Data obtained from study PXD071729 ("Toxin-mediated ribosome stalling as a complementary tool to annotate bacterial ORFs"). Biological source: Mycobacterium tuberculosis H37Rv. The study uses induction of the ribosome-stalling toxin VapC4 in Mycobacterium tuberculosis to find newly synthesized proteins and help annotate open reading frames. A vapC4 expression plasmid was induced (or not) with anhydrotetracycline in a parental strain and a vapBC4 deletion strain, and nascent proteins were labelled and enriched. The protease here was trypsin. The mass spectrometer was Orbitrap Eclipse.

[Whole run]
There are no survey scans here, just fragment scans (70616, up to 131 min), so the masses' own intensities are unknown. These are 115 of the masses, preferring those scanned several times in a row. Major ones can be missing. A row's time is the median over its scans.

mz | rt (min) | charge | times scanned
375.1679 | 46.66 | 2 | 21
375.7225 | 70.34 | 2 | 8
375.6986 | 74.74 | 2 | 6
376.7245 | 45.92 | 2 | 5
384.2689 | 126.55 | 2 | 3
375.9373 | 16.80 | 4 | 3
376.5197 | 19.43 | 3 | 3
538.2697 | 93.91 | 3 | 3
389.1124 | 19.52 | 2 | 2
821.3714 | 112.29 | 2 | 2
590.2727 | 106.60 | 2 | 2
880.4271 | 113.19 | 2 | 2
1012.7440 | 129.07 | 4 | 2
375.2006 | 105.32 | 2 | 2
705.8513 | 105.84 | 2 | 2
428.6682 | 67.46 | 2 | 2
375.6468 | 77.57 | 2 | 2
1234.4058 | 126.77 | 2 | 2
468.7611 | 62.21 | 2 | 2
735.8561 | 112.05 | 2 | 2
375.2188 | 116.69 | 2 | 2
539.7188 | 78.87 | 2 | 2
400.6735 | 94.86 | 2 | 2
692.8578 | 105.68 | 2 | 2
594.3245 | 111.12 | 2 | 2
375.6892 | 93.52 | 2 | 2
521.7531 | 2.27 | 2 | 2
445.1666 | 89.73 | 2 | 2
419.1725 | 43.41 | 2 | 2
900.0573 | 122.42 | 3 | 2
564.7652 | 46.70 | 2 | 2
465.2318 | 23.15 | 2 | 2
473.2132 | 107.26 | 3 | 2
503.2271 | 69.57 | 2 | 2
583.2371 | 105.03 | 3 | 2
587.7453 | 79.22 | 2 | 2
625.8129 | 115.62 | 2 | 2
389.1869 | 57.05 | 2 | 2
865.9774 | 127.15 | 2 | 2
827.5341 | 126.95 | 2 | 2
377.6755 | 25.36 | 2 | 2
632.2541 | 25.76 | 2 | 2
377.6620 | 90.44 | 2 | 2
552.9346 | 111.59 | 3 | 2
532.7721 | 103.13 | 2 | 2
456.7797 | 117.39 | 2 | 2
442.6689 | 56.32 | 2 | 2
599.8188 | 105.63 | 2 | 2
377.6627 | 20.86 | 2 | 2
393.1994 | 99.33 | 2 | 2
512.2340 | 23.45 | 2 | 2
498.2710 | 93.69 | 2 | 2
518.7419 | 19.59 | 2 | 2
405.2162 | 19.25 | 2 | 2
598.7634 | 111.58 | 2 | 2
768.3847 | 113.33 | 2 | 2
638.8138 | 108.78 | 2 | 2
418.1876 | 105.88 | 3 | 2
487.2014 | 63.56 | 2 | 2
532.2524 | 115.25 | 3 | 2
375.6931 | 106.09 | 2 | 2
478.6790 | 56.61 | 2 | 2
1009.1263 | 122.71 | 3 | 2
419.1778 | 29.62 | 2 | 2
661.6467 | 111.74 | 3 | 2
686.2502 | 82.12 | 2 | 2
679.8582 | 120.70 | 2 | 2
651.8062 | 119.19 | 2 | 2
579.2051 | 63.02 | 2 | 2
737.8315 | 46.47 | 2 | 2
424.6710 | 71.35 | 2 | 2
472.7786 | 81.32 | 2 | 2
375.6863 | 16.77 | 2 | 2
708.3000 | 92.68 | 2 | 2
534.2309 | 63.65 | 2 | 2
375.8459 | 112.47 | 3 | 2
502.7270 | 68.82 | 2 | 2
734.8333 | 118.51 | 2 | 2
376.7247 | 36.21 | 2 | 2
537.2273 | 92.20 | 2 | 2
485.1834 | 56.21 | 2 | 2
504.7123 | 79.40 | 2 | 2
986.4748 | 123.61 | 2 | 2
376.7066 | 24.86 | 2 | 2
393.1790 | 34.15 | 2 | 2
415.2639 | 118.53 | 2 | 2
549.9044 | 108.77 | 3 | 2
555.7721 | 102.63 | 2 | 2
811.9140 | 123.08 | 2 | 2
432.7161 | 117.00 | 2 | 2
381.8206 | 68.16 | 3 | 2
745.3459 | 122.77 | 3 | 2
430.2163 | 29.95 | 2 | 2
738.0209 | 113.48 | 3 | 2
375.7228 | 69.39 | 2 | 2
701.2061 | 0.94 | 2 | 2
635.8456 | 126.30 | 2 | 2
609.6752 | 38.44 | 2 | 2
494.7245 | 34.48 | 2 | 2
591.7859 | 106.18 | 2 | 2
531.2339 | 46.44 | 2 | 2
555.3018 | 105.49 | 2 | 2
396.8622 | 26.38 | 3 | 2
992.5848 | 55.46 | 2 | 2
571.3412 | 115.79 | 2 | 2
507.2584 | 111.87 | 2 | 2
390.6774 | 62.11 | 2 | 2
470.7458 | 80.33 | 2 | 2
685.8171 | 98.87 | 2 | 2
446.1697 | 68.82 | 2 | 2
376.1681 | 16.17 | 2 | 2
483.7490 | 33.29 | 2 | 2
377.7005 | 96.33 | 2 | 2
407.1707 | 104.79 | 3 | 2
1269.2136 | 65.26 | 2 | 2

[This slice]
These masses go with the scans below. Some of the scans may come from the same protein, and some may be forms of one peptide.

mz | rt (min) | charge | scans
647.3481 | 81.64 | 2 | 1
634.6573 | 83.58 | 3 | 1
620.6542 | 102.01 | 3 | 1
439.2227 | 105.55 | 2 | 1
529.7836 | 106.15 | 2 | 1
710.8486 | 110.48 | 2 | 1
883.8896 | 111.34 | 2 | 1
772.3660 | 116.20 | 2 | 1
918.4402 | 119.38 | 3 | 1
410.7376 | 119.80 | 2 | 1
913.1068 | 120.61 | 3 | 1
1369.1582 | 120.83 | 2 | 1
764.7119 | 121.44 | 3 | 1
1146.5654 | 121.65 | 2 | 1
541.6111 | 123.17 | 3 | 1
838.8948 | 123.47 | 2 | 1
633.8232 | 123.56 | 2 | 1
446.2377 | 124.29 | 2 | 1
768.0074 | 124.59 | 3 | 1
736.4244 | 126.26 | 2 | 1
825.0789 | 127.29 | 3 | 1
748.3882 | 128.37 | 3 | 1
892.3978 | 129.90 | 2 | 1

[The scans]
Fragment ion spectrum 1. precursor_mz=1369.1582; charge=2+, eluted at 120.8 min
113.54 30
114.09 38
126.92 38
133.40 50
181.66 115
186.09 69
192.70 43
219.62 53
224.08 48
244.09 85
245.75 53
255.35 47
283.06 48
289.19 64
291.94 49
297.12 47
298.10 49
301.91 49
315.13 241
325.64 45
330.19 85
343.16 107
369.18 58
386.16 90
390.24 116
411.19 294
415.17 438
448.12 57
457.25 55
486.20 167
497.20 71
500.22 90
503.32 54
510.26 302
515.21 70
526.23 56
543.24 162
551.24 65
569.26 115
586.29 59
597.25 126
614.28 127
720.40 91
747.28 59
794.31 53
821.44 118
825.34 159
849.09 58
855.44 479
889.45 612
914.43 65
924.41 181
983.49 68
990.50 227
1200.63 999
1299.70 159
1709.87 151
Plausible peptides:
* ANEVEAPMADPPTDVPITPC(cam)ELTAAK | 90%
Protein: ESX-1 secretion-associated protein EspB (espB, P9WJD9)
Peak labels: 186.09 b(2)+, 244.09 int NE, 289.19 y(3)+, 297.12 b(3)-H2O+, 298.10 b(3)-NH3+, 315.13 b(3)+, 343.16 int NEV, 390.24 y(4)+, 411.19 int DPPT, 415.17 int PMAD, 500.22 int PC(cam)EL, 503.32 y(5)+, 510.26 int PPTDV, 543.24 b(5)+, 586.29 a(6)+, 597.25 b(6)-NH3+, 614.28 b(6)+, 825.34 b(8)-NH3+, 855.44 y(16)++, 889.45 y(8)+, 990.50 y(9)+, 1200.63 y(11)+, 1299.70 y(12)+, 1709.87 y(16)+

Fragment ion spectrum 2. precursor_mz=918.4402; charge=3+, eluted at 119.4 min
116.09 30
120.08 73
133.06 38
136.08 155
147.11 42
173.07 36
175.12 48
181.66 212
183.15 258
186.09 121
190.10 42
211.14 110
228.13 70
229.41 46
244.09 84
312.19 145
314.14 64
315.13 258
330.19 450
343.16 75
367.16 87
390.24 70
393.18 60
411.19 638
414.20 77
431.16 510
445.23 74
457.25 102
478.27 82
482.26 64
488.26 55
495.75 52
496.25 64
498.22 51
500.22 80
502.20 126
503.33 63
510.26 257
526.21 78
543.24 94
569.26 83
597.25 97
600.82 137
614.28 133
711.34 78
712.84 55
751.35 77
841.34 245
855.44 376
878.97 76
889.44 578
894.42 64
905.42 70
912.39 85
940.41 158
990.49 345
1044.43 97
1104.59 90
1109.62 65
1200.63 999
Compared with scan 1, the neutral mass is about 16.00 Da heavier. The peaks in common include scan 1's b(5)+, b(6)+, y(4)+, y(5)+, y(8)+, y(9)+, y(11)+ and y(16)++.
Plausible peptides:
* ANEVEAPM(ox)ADPPTDVPITPC(cam)ELTAAK | 99%
Protein: ESX-1 secretion-associated protein EspB (espB, P9WJD9)
Peak labels: 147.11 y(1)+, 183.15 int PI-CO, 186.09 b(2)+, 211.14 int PI, 244.09 int NE, 312.19 int PIT, 314.14 int PTD, 315.13 b(3)+, 343.16 int NEV, 390.24 y(4)+, 411.19 int DPPT, 414.20 b(4)+, 431.16 int PM(ox)AD, 445.23 y(8)++, 495.75 y(9)++, 496.25 y(9)++ isotope, 500.22 int PC(cam)EL, 503.33 y(5)+, 510.26 int PPTDV, 526.21 b(5)-NH3+, 543.24 b(5)+, 597.25 b(6)-NH3+, 600.82 y(11)++, 614.28 b(6)+, 711.34 b(7)+, 841.34 b(8)-NH3+, 855.44 y(16)++, 889.44 y(8)+, 912.39 b(9)-NH3+, 990.49 y(9)+, 1044.43 b(10)+, 1200.63 y(11)+

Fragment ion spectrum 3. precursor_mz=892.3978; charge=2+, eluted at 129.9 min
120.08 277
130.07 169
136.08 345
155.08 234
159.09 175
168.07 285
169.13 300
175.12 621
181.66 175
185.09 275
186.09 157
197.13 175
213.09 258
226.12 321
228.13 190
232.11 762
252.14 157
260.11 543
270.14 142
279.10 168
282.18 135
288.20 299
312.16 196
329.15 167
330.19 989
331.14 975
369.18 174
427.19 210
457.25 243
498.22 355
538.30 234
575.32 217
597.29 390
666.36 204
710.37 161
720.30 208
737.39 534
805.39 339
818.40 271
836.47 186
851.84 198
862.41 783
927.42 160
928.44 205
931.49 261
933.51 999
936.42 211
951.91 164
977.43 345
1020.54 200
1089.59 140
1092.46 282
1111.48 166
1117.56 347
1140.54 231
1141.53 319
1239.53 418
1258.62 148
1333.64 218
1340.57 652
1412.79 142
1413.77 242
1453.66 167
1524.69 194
Plausible peptides:
* C(cam)VALTFDDGPGPYTDR | 99%
Protein: Possible glycosyl hydrolase (Rv1096, O53444)
Peak labels: 120.08 imm F, 136.08 imm Y, 175.12 y(1)+, 232.11 a(2)+, 252.14 int PGP, 260.11 b(2)+, 331.14 b(3)+, 805.39 y(7)+, 862.41 y(8)+, 977.43 y(9)+, 1092.46 y(10)+, 1239.53 y(11)+, 1340.57 y(12)+, 1453.66 y(13)+, 1524.69 y(14)+

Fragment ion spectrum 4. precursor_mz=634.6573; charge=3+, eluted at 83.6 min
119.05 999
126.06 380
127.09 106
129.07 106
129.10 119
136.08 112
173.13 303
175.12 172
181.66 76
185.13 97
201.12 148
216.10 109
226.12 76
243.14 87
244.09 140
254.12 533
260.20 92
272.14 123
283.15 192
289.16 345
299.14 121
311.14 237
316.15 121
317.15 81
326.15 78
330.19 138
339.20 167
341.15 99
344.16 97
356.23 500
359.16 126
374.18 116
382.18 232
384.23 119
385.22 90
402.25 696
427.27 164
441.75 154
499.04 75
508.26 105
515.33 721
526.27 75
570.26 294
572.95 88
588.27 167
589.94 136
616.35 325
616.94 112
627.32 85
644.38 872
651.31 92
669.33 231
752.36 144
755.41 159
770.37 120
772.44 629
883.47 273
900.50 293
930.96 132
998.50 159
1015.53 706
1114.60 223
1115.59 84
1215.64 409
Plausible peptides:
* (ac)-TQSQTVTVDQQEILNR | 99%
Protein: ESX-1 secretion-associated protein EspB (espB, P9WJD9)
Peak labels: 173.13 int TV-CO, 175.12 y(1)+, 201.12 int TV, 216.10 int QS, 244.09 int DQ, 254.12 b(2)-H2O+, 272.14 y(2)-NH3+, 289.16 y(2)+, 299.14 int SQT-H2O, 316.15 int TVD, 317.15 int SQT, 326.15 int QSQ-H2O, 341.15 b(3)-H2O+, 344.16 int QSQ, 359.16 b(3)+, 385.22 y(3)-NH3+, 402.25 y(3)+, 441.75 y(7)-H2O++, 515.33 y(4)+, 570.26 b(5)-H2O+, 588.27 b(5)+, 644.38 y(5)+, 669.33 b(6)-H2O+, 755.41 y(6)-NH3+, 770.37 b(7)-H2O+, 772.44 y(6)+, 883.47 y(7)-NH3+, 900.50 y(7)+, 998.50 y(8)-NH3+, 1015.53 y(8)+, 1114.60 y(9)+, 1215.64 y(10)+

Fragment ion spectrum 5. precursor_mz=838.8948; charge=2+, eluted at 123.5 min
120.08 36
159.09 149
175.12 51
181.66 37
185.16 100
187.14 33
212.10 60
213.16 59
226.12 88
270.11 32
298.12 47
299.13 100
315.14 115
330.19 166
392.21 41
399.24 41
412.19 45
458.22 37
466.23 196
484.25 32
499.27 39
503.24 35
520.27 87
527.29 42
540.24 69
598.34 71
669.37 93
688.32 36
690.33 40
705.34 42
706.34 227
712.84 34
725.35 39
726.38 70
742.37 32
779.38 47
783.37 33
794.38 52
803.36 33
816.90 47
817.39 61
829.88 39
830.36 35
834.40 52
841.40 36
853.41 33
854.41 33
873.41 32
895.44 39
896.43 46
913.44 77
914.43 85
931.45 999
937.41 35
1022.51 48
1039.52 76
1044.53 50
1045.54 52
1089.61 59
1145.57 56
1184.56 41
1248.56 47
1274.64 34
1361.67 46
Plausible peptides:
* VTIDPDVMGGM(ox)PC(cam)IR | 30%
* VTIDPDVM(ox)GGMPC(cam)IR | 15%
The doubt is over which residue is modified.
Protein: Ssl5025 protein (CAB90_03363, A0A0T7PC14), if the peptide is right
Peak labels for the leading candidate: 175.12 y(1)+, 742.37 y(7)-CH4SO+, 829.88 parent-H2O++, 853.41 b(8)-H2O+, 854.41 b(8)-H2O+ isotope, 873.41 y(8)-CH4SO+, 937.41 y(8)+, 1184.56 y(11)-CH4SO+, 1248.56 y(11)+

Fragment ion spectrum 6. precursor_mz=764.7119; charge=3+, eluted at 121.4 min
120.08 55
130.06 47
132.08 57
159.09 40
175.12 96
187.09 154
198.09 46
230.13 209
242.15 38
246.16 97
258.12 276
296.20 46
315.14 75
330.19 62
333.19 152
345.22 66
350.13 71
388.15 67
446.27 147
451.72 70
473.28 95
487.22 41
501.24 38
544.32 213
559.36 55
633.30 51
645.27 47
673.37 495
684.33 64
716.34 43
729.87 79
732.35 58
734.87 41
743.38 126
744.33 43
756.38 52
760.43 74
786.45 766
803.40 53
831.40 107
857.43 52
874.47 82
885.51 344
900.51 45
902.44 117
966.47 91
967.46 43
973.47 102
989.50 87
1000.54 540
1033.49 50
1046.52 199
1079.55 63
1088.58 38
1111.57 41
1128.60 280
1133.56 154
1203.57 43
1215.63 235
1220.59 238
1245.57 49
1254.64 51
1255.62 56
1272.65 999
Plausible peptides:
* AGIQGADAFAAVSSGDNSNIISAR | 99%
Protein: Trk system potassium uptake protein TrkA (ceoB, I6XF25)
Peak labels: 120.08 imm F, 175.12 y(1)+, 242.15 b(3)+, 246.16 y(2)+, 333.19 y(3)+, 446.27 y(4)+, 559.36 y(5)+, 684.33 b(8)+, 760.43 y(7)+, 803.40 a(9)+, 831.40 b(9)+, 874.47 y(8)+, 902.44 b(10)+, 973.47 b(11)+, 989.50 y(9)+, 1046.52 y(10)+, 1133.56 y(11)+, 1203.57 y(12)-NH3+, 1220.59 y(12)+
Likely co-fragmented peptide: AWGSQDVIEAQVAR (2+, m/z 765.39): 258.12 b(2)+, 315.14 b(3)+, 345.22 y(3)+, 473.28 y(4)+, 544.32 y(5)+, 673.37 y(6)+, 744.33 b(7)+, 786.45 y(7)+, 885.51 y(8)+, 1000.54 y(9)+, 1128.60 y(10)+, 1215.63 y(11)+, 1272.65 y(12)+

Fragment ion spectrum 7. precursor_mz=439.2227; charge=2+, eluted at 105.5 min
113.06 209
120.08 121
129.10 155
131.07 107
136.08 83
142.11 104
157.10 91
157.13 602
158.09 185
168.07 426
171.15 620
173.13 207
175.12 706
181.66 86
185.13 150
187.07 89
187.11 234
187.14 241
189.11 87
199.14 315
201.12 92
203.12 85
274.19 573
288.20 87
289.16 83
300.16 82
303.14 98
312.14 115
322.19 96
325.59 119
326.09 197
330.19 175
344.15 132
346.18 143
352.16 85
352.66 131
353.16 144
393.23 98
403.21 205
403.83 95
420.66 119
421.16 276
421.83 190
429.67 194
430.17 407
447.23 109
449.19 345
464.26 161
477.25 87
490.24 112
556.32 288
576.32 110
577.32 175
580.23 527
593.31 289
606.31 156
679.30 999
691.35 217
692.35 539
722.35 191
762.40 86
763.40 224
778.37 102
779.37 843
Plausible peptides:
* VVVMGC(cam)GR | 99%
Protein: Trk system potassium uptake protein TrkA (ceoB, I6XF25)
Peak labels: 158.09 y(1)-NH3+, 171.15 a(2)+, 175.12 y(1)+, 199.14 b(2)+, 449.19 y(4)+, 580.23 y(5)+, 679.30 y(6)+, 778.37 y(7)+
Likely co-fragmented peptide: VGEEAAFR (2+, m/z 439.72): 157.10 b(2)+, 322.19 y(2)+, 393.23 y(3)+, 464.26 y(4)+, 593.31 y(5)+, 722.35 y(6)+, 779.37 y(7)+

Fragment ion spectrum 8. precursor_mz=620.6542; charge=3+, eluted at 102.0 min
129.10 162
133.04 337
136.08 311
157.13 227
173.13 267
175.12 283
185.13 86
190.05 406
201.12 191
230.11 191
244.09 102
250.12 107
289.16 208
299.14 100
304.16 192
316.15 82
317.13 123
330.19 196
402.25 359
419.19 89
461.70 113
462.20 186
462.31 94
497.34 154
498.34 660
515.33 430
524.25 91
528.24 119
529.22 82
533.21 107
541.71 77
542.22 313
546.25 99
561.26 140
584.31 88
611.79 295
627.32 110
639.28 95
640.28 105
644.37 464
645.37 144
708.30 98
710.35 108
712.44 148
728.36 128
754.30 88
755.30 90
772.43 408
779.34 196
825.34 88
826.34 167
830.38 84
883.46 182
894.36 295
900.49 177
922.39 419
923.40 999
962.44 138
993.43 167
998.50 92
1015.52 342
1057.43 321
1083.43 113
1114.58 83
Compared with scan 4, the neutral mass is about 42.01 Da lighter. Recurring here: scan 4's y(2)+, y(3)+, y(4)+, y(5)+, y(6)+, y(7)+, y(8)+ and y(9)+. Moved by the same mass: scan 4's b(5)+ to 546.25.
Plausible peptides:
* TQSQTVTVDQQEILNR | 99%
Protein: ESX-1 secretion-associated protein EspB (espB, P9WJD9)
Peak labels: 175.12 y(1)+, 230.11 b(2)+, 289.16 y(2)+, 299.14 b(3)-H2O+, 316.15 int TVD, 402.25 y(3)+, 515.33 y(4)+, 528.24 b(5)-H2O+, 529.22 b(5)-NH3+, 546.25 b(5)+, 644.37 y(5)+, 728.36 b(7)-H2O+, 772.43 y(6)+, 883.46 y(7)-NH3+, 900.49 y(7)+, 998.50 y(8)-NH3+, 1015.52 y(8)+, 1114.58 y(9)+
Likely co-fragmented peptide: GVC(cam)PADDFSDR (2+, m/z 619.76): 524.25 y(4)+, 639.28 y(5)+, 754.30 y(6)+, 825.34 y(7)+, 922.39 y(8)+

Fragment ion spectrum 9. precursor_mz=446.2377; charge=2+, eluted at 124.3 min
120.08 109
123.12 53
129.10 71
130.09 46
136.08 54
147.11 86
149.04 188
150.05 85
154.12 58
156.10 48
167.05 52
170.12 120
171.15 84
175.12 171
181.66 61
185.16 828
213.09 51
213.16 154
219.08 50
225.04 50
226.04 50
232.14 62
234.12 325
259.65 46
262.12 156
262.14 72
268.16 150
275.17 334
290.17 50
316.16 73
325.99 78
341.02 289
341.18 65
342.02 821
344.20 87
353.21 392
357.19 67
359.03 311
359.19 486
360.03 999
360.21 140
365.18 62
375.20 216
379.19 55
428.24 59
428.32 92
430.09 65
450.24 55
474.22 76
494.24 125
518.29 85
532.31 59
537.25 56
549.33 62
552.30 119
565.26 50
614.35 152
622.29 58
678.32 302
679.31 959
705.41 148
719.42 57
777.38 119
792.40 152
Plausible peptides:
* VLGQGFDR | 98%
Protein: Trk system potassium uptake protein TrkA (ceoB, I6XF25)
Peak labels: 120.08 imm F, 175.12 y(1)+, 185.16 a(2)+, 213.16 b(2)+, 494.24 y(4)+, 622.29 y(5)+, 679.31 y(6)+, 792.40 y(7)+

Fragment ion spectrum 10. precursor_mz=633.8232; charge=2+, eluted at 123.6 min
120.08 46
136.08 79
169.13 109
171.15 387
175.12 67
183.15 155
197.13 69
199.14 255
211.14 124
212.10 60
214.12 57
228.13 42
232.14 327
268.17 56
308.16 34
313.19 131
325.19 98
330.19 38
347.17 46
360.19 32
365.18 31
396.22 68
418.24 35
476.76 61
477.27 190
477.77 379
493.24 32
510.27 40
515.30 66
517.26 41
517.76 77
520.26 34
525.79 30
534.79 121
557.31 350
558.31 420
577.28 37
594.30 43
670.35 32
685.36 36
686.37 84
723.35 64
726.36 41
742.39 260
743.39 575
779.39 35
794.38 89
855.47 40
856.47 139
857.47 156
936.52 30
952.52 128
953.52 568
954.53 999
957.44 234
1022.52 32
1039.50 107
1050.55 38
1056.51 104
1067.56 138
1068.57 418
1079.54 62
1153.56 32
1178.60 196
Plausible peptides:
* LPVYAEYQQR | 80%
Protein: ESX-1 secretion-associated protein EspB (espB, P9WJD9), if the peptide is right
Peak labels: 136.08 imm Y, 175.12 y(1)+, 183.15 a(2)+, 211.14 b(2)+, 577.28 y(9)++, 594.30 y(4)+, 723.35 y(5)+, 794.38 y(6)+, 957.44 y(7)+, 1056.51 y(8)+, 1153.56 y(9)+

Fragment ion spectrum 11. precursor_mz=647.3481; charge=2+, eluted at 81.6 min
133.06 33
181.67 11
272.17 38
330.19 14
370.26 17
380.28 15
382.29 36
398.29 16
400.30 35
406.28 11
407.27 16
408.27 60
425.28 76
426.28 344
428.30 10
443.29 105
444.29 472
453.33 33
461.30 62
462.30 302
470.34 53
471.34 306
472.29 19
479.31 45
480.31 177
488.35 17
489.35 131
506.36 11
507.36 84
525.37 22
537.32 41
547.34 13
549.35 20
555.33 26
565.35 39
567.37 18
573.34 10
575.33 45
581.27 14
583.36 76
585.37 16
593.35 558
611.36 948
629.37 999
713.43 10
Plausible peptides:
* (pyro)-QQVNQQLSIPR | 90%
Protein: Uncharacterized protein Rv3633 (Rv3633, P9WI89)
Peak labels: 272.17 y(2)+, 472.29 y(4)+, 567.37 y(5)-H2O+, 581.27 b(5)+, 585.37 y(5)+, 713.43 y(6)+

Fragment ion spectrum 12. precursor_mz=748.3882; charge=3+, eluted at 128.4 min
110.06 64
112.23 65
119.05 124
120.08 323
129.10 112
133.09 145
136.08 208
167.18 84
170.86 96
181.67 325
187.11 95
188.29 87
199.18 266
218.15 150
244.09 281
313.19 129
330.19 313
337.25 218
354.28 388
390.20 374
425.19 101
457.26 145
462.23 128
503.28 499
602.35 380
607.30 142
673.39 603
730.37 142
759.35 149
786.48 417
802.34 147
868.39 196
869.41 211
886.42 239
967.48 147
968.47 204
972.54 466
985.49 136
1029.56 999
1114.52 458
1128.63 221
Plausible peptides: no confident match
Several fragments fit a peptide of similar m/z: IIAQEDDTVEVGGELAVIGDAK (3+, m/z 748.05): 218.15 y(2)+, 390.20 y(4)+, 503.28 y(5)+, 602.35 y(6)+, 673.39 y(7)+, 786.48 y(8)+, 972.54 y(10)+, 985.49 b(9)+, 1029.56 y(11)+, 1114.52 b(10)+, 1128.63 y(12)+

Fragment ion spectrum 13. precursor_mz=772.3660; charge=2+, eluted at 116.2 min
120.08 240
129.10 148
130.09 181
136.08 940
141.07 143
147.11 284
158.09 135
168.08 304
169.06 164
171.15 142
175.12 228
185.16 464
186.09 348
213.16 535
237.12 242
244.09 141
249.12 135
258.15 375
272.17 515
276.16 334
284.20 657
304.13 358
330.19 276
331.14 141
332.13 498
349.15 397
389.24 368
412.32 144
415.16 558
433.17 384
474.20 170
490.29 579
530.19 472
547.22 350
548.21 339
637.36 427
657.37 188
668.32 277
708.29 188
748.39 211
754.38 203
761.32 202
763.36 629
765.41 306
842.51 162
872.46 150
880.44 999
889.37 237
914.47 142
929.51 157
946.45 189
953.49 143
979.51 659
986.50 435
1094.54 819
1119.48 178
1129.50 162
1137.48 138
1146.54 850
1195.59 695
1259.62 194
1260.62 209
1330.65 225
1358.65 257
Plausible peptides:
* QGYTDVDQFTLEK | 99%
Protein: Cyclopropane mycolic acid synthase 3 (pcaA, P9WPB3)
Peak labels: 120.08 imm F, 129.10 y(1)-H2O+, 130.09 y(1)-NH3+, 136.08 imm Y, 147.11 y(1)+, 158.09 a(2)+, 168.08 b(2)-H2O+, 169.06 b(2)-NH3+, 186.09 b(2)+, 244.09 int DQ, 249.12 int FT, 258.15 y(2)-H2O+, 276.16 y(2)+, 331.14 b(3)-H2O+, 332.13 b(3)-NH3+, 349.15 b(3)+, 389.24 y(3)+, 433.17 b(4)-NH3+, 490.29 y(4)+, 547.22 b(5)-H2O+, 548.21 b(5)-NH3+, 637.36 y(5)+, 748.39 y(6)-NH3+, 761.32 b(7)-H2O+, 763.36 parent-H2O++, 765.41 y(6)+, 880.44 y(7)+, 889.37 b(8)-H2O+, 979.51 y(8)+, 1094.54 y(9)+, 1137.48 b(10)-H2O+, 1195.59 y(10)+, 1358.65 y(11)+

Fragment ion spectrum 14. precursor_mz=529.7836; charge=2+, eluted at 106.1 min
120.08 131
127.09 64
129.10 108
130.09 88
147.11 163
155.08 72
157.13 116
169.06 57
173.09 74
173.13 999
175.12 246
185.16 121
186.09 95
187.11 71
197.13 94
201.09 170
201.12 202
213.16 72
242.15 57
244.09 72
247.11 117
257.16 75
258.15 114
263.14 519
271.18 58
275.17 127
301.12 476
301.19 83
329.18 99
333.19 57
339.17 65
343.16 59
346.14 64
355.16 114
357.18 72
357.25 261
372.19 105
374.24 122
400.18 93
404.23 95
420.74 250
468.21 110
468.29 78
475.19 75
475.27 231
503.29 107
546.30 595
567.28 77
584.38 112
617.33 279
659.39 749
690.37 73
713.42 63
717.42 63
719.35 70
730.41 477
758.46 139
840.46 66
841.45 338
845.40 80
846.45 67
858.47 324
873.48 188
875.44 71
Plausible peptides:
* ANDVIAAATGR | 99%
Protein: Possible glycosyl hydrolase (Rv1096, O53444)
Peak labels: 169.06 b(2)-NH3+, 175.12 y(1)+, 186.09 b(2)+, 301.12 b(3)+, 333.19 y(3)+, 372.19 a(4)+, 400.18 b(4)+, 404.23 y(4)+, 475.27 y(5)+, 546.30 y(6)+, 567.28 b(6)-NH3+, 659.39 y(7)+, 758.46 y(8)+, 873.48 y(9)+
Likely co-fragmented peptide: SLQLNEVQK (2+, m/z 529.80): 147.11 y(1)+, 201.12 b(2)+, 275.17 y(2)+, 329.18 b(3)+, 374.24 y(3)+, 503.29 y(4)+, 617.33 y(5)+, 730.41 y(6)+, 858.47 y(7)+

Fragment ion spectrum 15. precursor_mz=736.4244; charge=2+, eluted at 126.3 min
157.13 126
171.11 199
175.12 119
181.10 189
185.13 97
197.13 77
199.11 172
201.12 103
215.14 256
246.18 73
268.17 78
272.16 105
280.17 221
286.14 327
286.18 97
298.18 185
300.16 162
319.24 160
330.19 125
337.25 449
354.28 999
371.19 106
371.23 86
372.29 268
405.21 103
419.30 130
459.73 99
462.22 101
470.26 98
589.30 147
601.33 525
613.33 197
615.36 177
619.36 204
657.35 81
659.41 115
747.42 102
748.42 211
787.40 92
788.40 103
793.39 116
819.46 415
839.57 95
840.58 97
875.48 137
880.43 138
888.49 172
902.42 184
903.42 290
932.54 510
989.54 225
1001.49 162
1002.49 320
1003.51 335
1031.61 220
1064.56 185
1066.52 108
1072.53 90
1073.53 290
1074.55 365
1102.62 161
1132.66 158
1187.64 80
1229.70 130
Plausible peptides:
* ELPTVIANSTTVVK | 99%
Protein: Uncharacterized protein Rv3633 (Rv3633, P9WI89)
Peak labels: 215.14 a(2)+, 246.18 y(2)+, 615.36 y(12)++, 748.42 y(7)+, 819.46 y(8)+, 932.54 y(9)+, 1031.61 y(10)+, 1132.66 y(11)+, 1229.70 y(12)+
Likely co-fragmented peptide: VADLAVDADPLSER (2+, m/z 735.88): 171.11 b(2)+, 175.12 y(1)+, 286.14 b(3)+, 470.26 b(5)+, 601.33 y(5)+, 787.40 y(7)+, 902.42 y(8)+, 1001.49 y(9)+, 1072.53 y(10)+

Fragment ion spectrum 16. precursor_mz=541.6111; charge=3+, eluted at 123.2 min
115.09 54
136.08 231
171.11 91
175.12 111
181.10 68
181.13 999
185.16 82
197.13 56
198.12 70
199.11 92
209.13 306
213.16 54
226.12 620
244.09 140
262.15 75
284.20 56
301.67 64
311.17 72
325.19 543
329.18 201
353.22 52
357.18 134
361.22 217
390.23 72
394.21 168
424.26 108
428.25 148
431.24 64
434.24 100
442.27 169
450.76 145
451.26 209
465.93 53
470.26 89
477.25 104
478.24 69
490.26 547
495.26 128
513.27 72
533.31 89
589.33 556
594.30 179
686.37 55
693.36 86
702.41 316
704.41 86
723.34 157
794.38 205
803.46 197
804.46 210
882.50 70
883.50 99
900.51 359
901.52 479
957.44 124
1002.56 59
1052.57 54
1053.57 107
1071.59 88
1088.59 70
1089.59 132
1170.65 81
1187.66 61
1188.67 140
Plausible peptides:
* DQILPVYAEYQQR | 99%
Protein: ESX-1 secretion-associated protein EspB (espB, P9WJD9)
Peak labels: 136.08 imm Y, 175.12 y(1)+, 244.09 b(2)+, 329.18 a(3)+, 357.18 b(3)+, 431.24 y(3)+, 442.27 a(4)+, 470.26 b(4)+, 594.30 y(4)+, 723.34 y(5)+, 794.38 y(6)+, 957.44 y(7)+

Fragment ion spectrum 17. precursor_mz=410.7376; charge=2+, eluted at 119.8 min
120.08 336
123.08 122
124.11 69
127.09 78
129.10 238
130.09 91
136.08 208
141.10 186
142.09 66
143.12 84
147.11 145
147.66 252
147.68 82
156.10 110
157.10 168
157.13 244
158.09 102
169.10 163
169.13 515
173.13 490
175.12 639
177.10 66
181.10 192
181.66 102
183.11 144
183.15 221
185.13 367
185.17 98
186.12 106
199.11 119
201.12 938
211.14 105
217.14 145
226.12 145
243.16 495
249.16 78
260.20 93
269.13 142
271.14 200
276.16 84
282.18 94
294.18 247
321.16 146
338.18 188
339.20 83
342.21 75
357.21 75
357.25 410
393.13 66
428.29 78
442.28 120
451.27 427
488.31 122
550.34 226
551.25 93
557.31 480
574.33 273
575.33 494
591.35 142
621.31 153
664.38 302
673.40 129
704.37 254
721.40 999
Plausible peptides:
* VGNVLYR | 99%
Protein: Putative aminoglycoside phosphotransferase (Rv3168, P9WI99)
Peak labels: 129.10 a(2)+, 136.08 imm Y, 157.10 b(2)+, 158.09 y(1)-NH3+, 175.12 y(1)+, 271.14 b(3)+, 321.16 y(2)-NH3+, 338.18 y(2)+, 451.27 y(3)+, 550.34 y(4)+, 664.38 y(5)+, 704.37 y(6)-NH3+, 721.40 y(6)+

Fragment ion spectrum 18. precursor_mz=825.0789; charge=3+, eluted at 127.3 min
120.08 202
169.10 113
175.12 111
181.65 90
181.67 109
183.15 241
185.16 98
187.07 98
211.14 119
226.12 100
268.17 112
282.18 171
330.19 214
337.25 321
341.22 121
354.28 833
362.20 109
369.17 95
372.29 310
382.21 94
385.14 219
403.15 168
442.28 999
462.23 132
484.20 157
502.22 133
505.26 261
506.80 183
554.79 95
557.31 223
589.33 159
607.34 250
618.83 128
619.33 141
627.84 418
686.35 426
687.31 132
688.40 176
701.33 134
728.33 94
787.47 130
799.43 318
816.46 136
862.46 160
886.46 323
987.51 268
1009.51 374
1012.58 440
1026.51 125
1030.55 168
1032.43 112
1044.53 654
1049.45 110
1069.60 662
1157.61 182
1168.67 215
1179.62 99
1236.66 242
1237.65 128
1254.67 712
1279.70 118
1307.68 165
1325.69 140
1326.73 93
Plausible peptides:
* DADTVNAASGFVAPLGTSIEDPVAR | 99%
Protein: Putative diacyglycerol O-acyltransferase Rv2285 (Rv2285, P9WKB5)
Peak labels: 120.08 imm F, 169.10 int AP, 175.12 y(1)+, 183.15 int PL-CO, 187.07 b(2)+, 211.14 int PL, 268.17 int VAP, 282.18 int APL, 385.14 b(4)-H2O+, 403.15 b(4)+, 442.28 y(4)+, 484.20 b(5)-H2O+, 557.31 y(5)+, 618.83 y(12)-H2O++, 619.33 y(12)-NH3++, 627.84 y(12)++, 686.35 y(6)+, 687.31 b(7)+, 799.43 y(7)+, 886.46 y(8)+, 987.51 y(9)+, 1026.51 y(10)-H2O+, 1032.43 b(11)-NH3+, 1044.53 y(10)+, 1049.45 b(11)+, 1157.61 y(11)+, 1236.66 y(12)-H2O+, 1237.65 y(12)-NH3+, 1254.67 y(12)+, 1307.68 y(13)-H2O+, 1325.69 y(13)+

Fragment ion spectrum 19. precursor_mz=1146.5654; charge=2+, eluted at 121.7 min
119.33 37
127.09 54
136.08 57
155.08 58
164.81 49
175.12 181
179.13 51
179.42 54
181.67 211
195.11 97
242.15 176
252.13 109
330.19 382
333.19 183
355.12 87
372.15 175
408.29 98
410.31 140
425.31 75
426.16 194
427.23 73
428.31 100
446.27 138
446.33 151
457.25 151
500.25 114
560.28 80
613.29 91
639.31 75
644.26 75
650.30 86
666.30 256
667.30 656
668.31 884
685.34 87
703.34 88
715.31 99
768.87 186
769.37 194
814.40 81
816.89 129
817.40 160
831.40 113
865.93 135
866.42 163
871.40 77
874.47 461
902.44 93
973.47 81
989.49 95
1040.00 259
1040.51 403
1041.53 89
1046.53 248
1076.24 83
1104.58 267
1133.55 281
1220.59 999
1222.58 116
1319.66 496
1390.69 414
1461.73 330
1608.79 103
The same neutral mass as scan 6, at another charge and at about the same time. The peaks in common include that scan's y(1)+, y(3)+, y(4)+, y(8)+, y(9)+, y(10)+, y(11)+ and y(12)+.
Plausible peptides:
* AGIQGADAFAAVSSGDNSNIISAR | 99%
Protein: Trk system potassium uptake protein TrkA (ceoB, I6XF25)
Peak labels: 175.12 y(1)+, 242.15 b(3)+, 333.19 y(3)+, 372.15 int QGAD, 427.23 b(5)+, 446.27 y(4)+, 613.29 b(7)+, 667.30 b(8)-NH3+, 831.40 b(9)+, 874.47 y(8)+, 902.44 b(10)+, 973.47 b(11)+, 989.49 y(9)+, 1046.53 y(10)+, 1133.55 y(11)+, 1220.59 y(12)+, 1319.66 y(13)+, 1390.69 y(14)+, 1461.73 y(15)+, 1608.79 y(16)+

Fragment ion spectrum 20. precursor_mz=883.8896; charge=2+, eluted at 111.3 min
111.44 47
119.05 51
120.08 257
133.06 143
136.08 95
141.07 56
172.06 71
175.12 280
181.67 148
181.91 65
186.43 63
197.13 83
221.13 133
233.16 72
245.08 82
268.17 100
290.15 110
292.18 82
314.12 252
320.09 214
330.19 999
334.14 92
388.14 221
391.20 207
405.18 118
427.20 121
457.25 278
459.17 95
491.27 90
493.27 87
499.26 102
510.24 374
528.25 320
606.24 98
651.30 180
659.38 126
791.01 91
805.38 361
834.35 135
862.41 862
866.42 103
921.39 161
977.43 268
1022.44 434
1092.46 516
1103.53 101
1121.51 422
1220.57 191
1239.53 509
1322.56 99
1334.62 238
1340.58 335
Against scan 3, this peptide measures about 17.02 Da lighter. The peaks in common include scan 3's y(1)+, y(7)+, y(8)+, y(9)+, y(10)+, y(11)+ and y(12)+. Shifted by that mass: that scan's b(3)+ to 314.12.
Plausible peptides:
* C(pyrocam)VALTFDDGPGPYTDR | 70%
Protein: Possible glycosyl hydrolase (Rv1096, O53444), if the peptide is right
Peak labels: 120.08 imm F, 136.08 imm Y, 175.12 y(1)+, 290.15 y(2)+, 314.12 b(3)+, 391.20 y(3)+, 427.20 b(4)+, 510.24 b(5)-H2O+, 528.25 b(5)+, 651.30 y(5)+, 805.38 y(7)+, 862.41 y(8)+, 977.43 y(9)+, 1092.46 y(10)+, 1239.53 y(11)+, 1322.56 y(12)-H2O+, 1340.58 y(12)+

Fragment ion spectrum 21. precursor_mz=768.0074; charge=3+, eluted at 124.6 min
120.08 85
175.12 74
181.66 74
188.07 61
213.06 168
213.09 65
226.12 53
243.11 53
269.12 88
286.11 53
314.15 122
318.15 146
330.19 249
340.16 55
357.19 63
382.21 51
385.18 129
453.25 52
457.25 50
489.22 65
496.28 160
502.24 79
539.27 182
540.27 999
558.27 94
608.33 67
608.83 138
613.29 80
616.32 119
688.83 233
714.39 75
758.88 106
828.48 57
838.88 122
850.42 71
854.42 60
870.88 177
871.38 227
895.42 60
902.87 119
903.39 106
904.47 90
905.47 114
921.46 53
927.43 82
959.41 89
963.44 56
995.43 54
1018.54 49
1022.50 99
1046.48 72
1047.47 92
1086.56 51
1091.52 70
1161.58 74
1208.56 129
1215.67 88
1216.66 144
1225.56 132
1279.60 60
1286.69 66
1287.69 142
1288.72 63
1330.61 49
Plausible peptides:
* AGGGAALGGGGM(diox)GMPM(ox)GAAHQGQGGAK | 20%
* AGGGAALGGGGMGM(diox)PM(ox)GAAHQGQGGAK | 15%
The doubt is over which residue is modified.
Protein: ESX-1 secretion-associated protein EspB (espB, P9WJD9), if the peptide is right
Peak labels for the leading candidate: 243.11 b(4)+, 314.15 b(5)+, 357.19 a(6)+, 385.18 b(6)+, 613.29 y(13)++, 870.88 y(20)-CH4SO++, 871.38 b(12)-H2O+, 902.87 y(20)++, 959.41 y(21)++, 1208.56 y(13)-NH3+, 1225.56 y(13)+

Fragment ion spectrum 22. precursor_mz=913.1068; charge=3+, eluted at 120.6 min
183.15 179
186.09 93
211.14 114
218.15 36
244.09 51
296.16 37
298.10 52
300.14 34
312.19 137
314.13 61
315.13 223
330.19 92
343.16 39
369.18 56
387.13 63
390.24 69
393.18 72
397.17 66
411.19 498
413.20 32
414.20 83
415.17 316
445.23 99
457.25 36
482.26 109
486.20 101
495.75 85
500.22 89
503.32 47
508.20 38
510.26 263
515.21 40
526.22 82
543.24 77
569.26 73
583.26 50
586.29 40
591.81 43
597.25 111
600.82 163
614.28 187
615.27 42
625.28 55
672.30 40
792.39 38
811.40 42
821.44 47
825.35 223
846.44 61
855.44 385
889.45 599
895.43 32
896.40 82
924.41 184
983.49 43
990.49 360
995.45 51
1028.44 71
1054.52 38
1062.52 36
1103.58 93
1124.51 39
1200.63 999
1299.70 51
The same neutral mass as scan 1, in a different charge state and at about the same time. Recurring here: that scan's b(6)+, y(4)+, y(5)+, y(8)+, y(9)+, y(11)+, y(12)+ and y(16)++.
Plausible peptides:
* ANEVEAPMADPPTDVPITPC(cam)ELTAAK | 99%
Protein: ESX-1 secretion-associated protein EspB (espB, P9WJD9)
Peak labels: 183.15 int PI-CO, 186.09 b(2)+, 211.14 int PI, 218.15 y(2)+, 244.09 int NE, 296.16 int PPT, 298.10 b(3)-NH3+, 300.14 int APM, 312.19 int PIT, 314.13 int PTD, 315.13 b(3)+, 343.16 int NEV, 387.13 int PC(cam)E, 390.24 y(4)+, 397.17 b(4)-NH3+, 411.19 int DPPT, 413.20 int PTDV, 414.20 b(4)+, 415.17 int PMAD, 445.23 y(8)++, 495.75 y(9)++, 500.22 int PC(cam)EL, 503.32 y(5)+, 510.26 int PPTDV, 526.22 b(5)-NH3+, 543.24 b(5)+, 586.29 a(6)+, 591.81 y(11)-H2O++, 597.25 b(6)-NH3+, 600.82 y(11)++, 614.28 b(6)+, 672.30 int PC(cam)ELTA, 792.39 y(7)+, 825.35 b(8)-NH3+, 846.44 y(16)-H2O++, 855.44 y(16)++, 889.45 y(8)+, 990.49 y(9)+, 1028.44 b(10)+, 1062.52 y(20)++, 1103.58 y(10)+, 1200.63 y(11)+, 1299.70 y(12)+

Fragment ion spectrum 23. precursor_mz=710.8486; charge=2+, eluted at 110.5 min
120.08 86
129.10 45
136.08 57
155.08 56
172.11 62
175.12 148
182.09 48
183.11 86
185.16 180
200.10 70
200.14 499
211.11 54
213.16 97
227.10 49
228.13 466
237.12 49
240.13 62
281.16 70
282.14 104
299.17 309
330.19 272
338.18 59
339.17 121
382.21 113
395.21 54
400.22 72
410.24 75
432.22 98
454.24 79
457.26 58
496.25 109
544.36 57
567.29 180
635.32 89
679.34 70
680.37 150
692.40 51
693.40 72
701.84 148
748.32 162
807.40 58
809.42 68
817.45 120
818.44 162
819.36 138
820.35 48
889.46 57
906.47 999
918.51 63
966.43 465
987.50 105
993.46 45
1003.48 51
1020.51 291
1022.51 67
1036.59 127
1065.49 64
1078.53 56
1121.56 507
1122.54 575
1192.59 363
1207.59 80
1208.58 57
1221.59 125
Plausible peptides:
* QAVGVFASNDAADR | 90%
Protein: Conserved protein (Rv3705c, I6XI06)
Peak labels: 120.08 imm F, 172.11 a(2)+, 175.12 y(1)+, 182.09 b(2)-H2O+, 200.10 b(2)+, 228.13 int AVG, 281.16 b(3)-H2O+, 282.14 b(3)-NH3+, 299.17 b(3)+, 338.18 b(4)-H2O+, 339.17 b(4)-NH3+, 432.22 y(4)+, 701.84 parent-H2O++, 748.32 y(7)+, 819.36 y(8)+, 966.43 y(9)+, 1065.49 y(10)+, 1221.59 y(12)+

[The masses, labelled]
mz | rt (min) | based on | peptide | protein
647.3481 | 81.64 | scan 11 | (pyro)-QQVNQQLSIPR | Rv3633
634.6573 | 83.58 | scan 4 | (ac)-TQSQTVTVDQQEILNR | espB
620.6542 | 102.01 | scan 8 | TQSQTVTVDQQEILNR | espB
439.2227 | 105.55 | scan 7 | VVVMGC(cam)GR | ceoB
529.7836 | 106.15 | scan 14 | ANDVIAAATGR | Possible glycosyl hydrolase (O53444)
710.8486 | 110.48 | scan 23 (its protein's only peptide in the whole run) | QAVGVFASNDAADR | Conserved protein (I6XI06) (rests on one peptide)
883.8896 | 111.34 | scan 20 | C(pyrocam)VALTFDDGPGPYTDR (uncertain) | Possible glycosyl hydrolase (O53444), if the peptide is right
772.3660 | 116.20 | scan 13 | QGYTDVDQFTLEK | pcaA
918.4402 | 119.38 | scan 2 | ANEVEAPM(ox)ADPPTDVPITPC(cam)ELTAAK | espB
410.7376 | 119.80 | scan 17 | VGNVLYR | Rv3168
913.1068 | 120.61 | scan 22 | ANEVEAPMADPPTDVPITPC(cam)ELTAAK | espB
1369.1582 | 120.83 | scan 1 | ANEVEAPMADPPTDVPITPC(cam)ELTAAK | espB
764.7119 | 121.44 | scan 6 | AGIQGADAFAAVSSGDNSNIISAR | ceoB
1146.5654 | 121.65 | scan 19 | AGIQGADAFAAVSSGDNSNIISAR | ceoB
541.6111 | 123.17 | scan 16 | DQILPVYAEYQQR | espB
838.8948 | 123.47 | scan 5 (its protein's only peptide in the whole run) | VTIDPDVMGGM(ox)PC(cam)IR (only a guess) | Ssl5025 protein (A0A0T7PC14), if the peptide is right (rests on one peptide)
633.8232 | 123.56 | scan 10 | LPVYAEYQQR (uncertain) | espB, if the peptide is right
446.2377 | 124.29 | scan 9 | VLGQGFDR | ceoB
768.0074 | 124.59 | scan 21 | AGGGAALGGGGM(diox)GMPM(ox)GAAHQGQGGAK (only a guess) | espB, if the peptide is right
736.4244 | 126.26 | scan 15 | ELPTVIANSTTVVK | Rv3633
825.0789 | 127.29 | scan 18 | DADTVNAASGFVAPLGTSIEDPVAR | Rv2285
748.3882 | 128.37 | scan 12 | not assigned | -
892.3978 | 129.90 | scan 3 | C(cam)VALTFDDGPGPYTDR | Possible glycosyl hydrolase (O53444)

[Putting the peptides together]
- Scans 1, 2, 4, 8, 16 and 22: 3 peptides of ESX-1 secretion-associated protein EspB (espB, P9WJD9). These scans cover residues 2-43 and 244-256 of its 460 residues. Scans 10 and 21 may belong here too.
- Scans 3 and 14: 2 peptides of Possible glycosyl hydrolase (Rv1096, O53444). These scans cover residues 48-63 and 126-136 of its 291 residues. Scan 20 may belong here too.
- Scans 6, 7, 9 and 19: 3 peptides of Trk system potassium uptake protein TrkA (ceoB, I6XF25). These scans cover residues 3-10, 48-55 and 61-84 of its 227 residues.
- Scans 11 and 15: 2 peptides of Uncharacterized protein Rv3633 (Rv3633, P9WI89). These scans cover residues 44-57 and 225-235 of its 291 residues.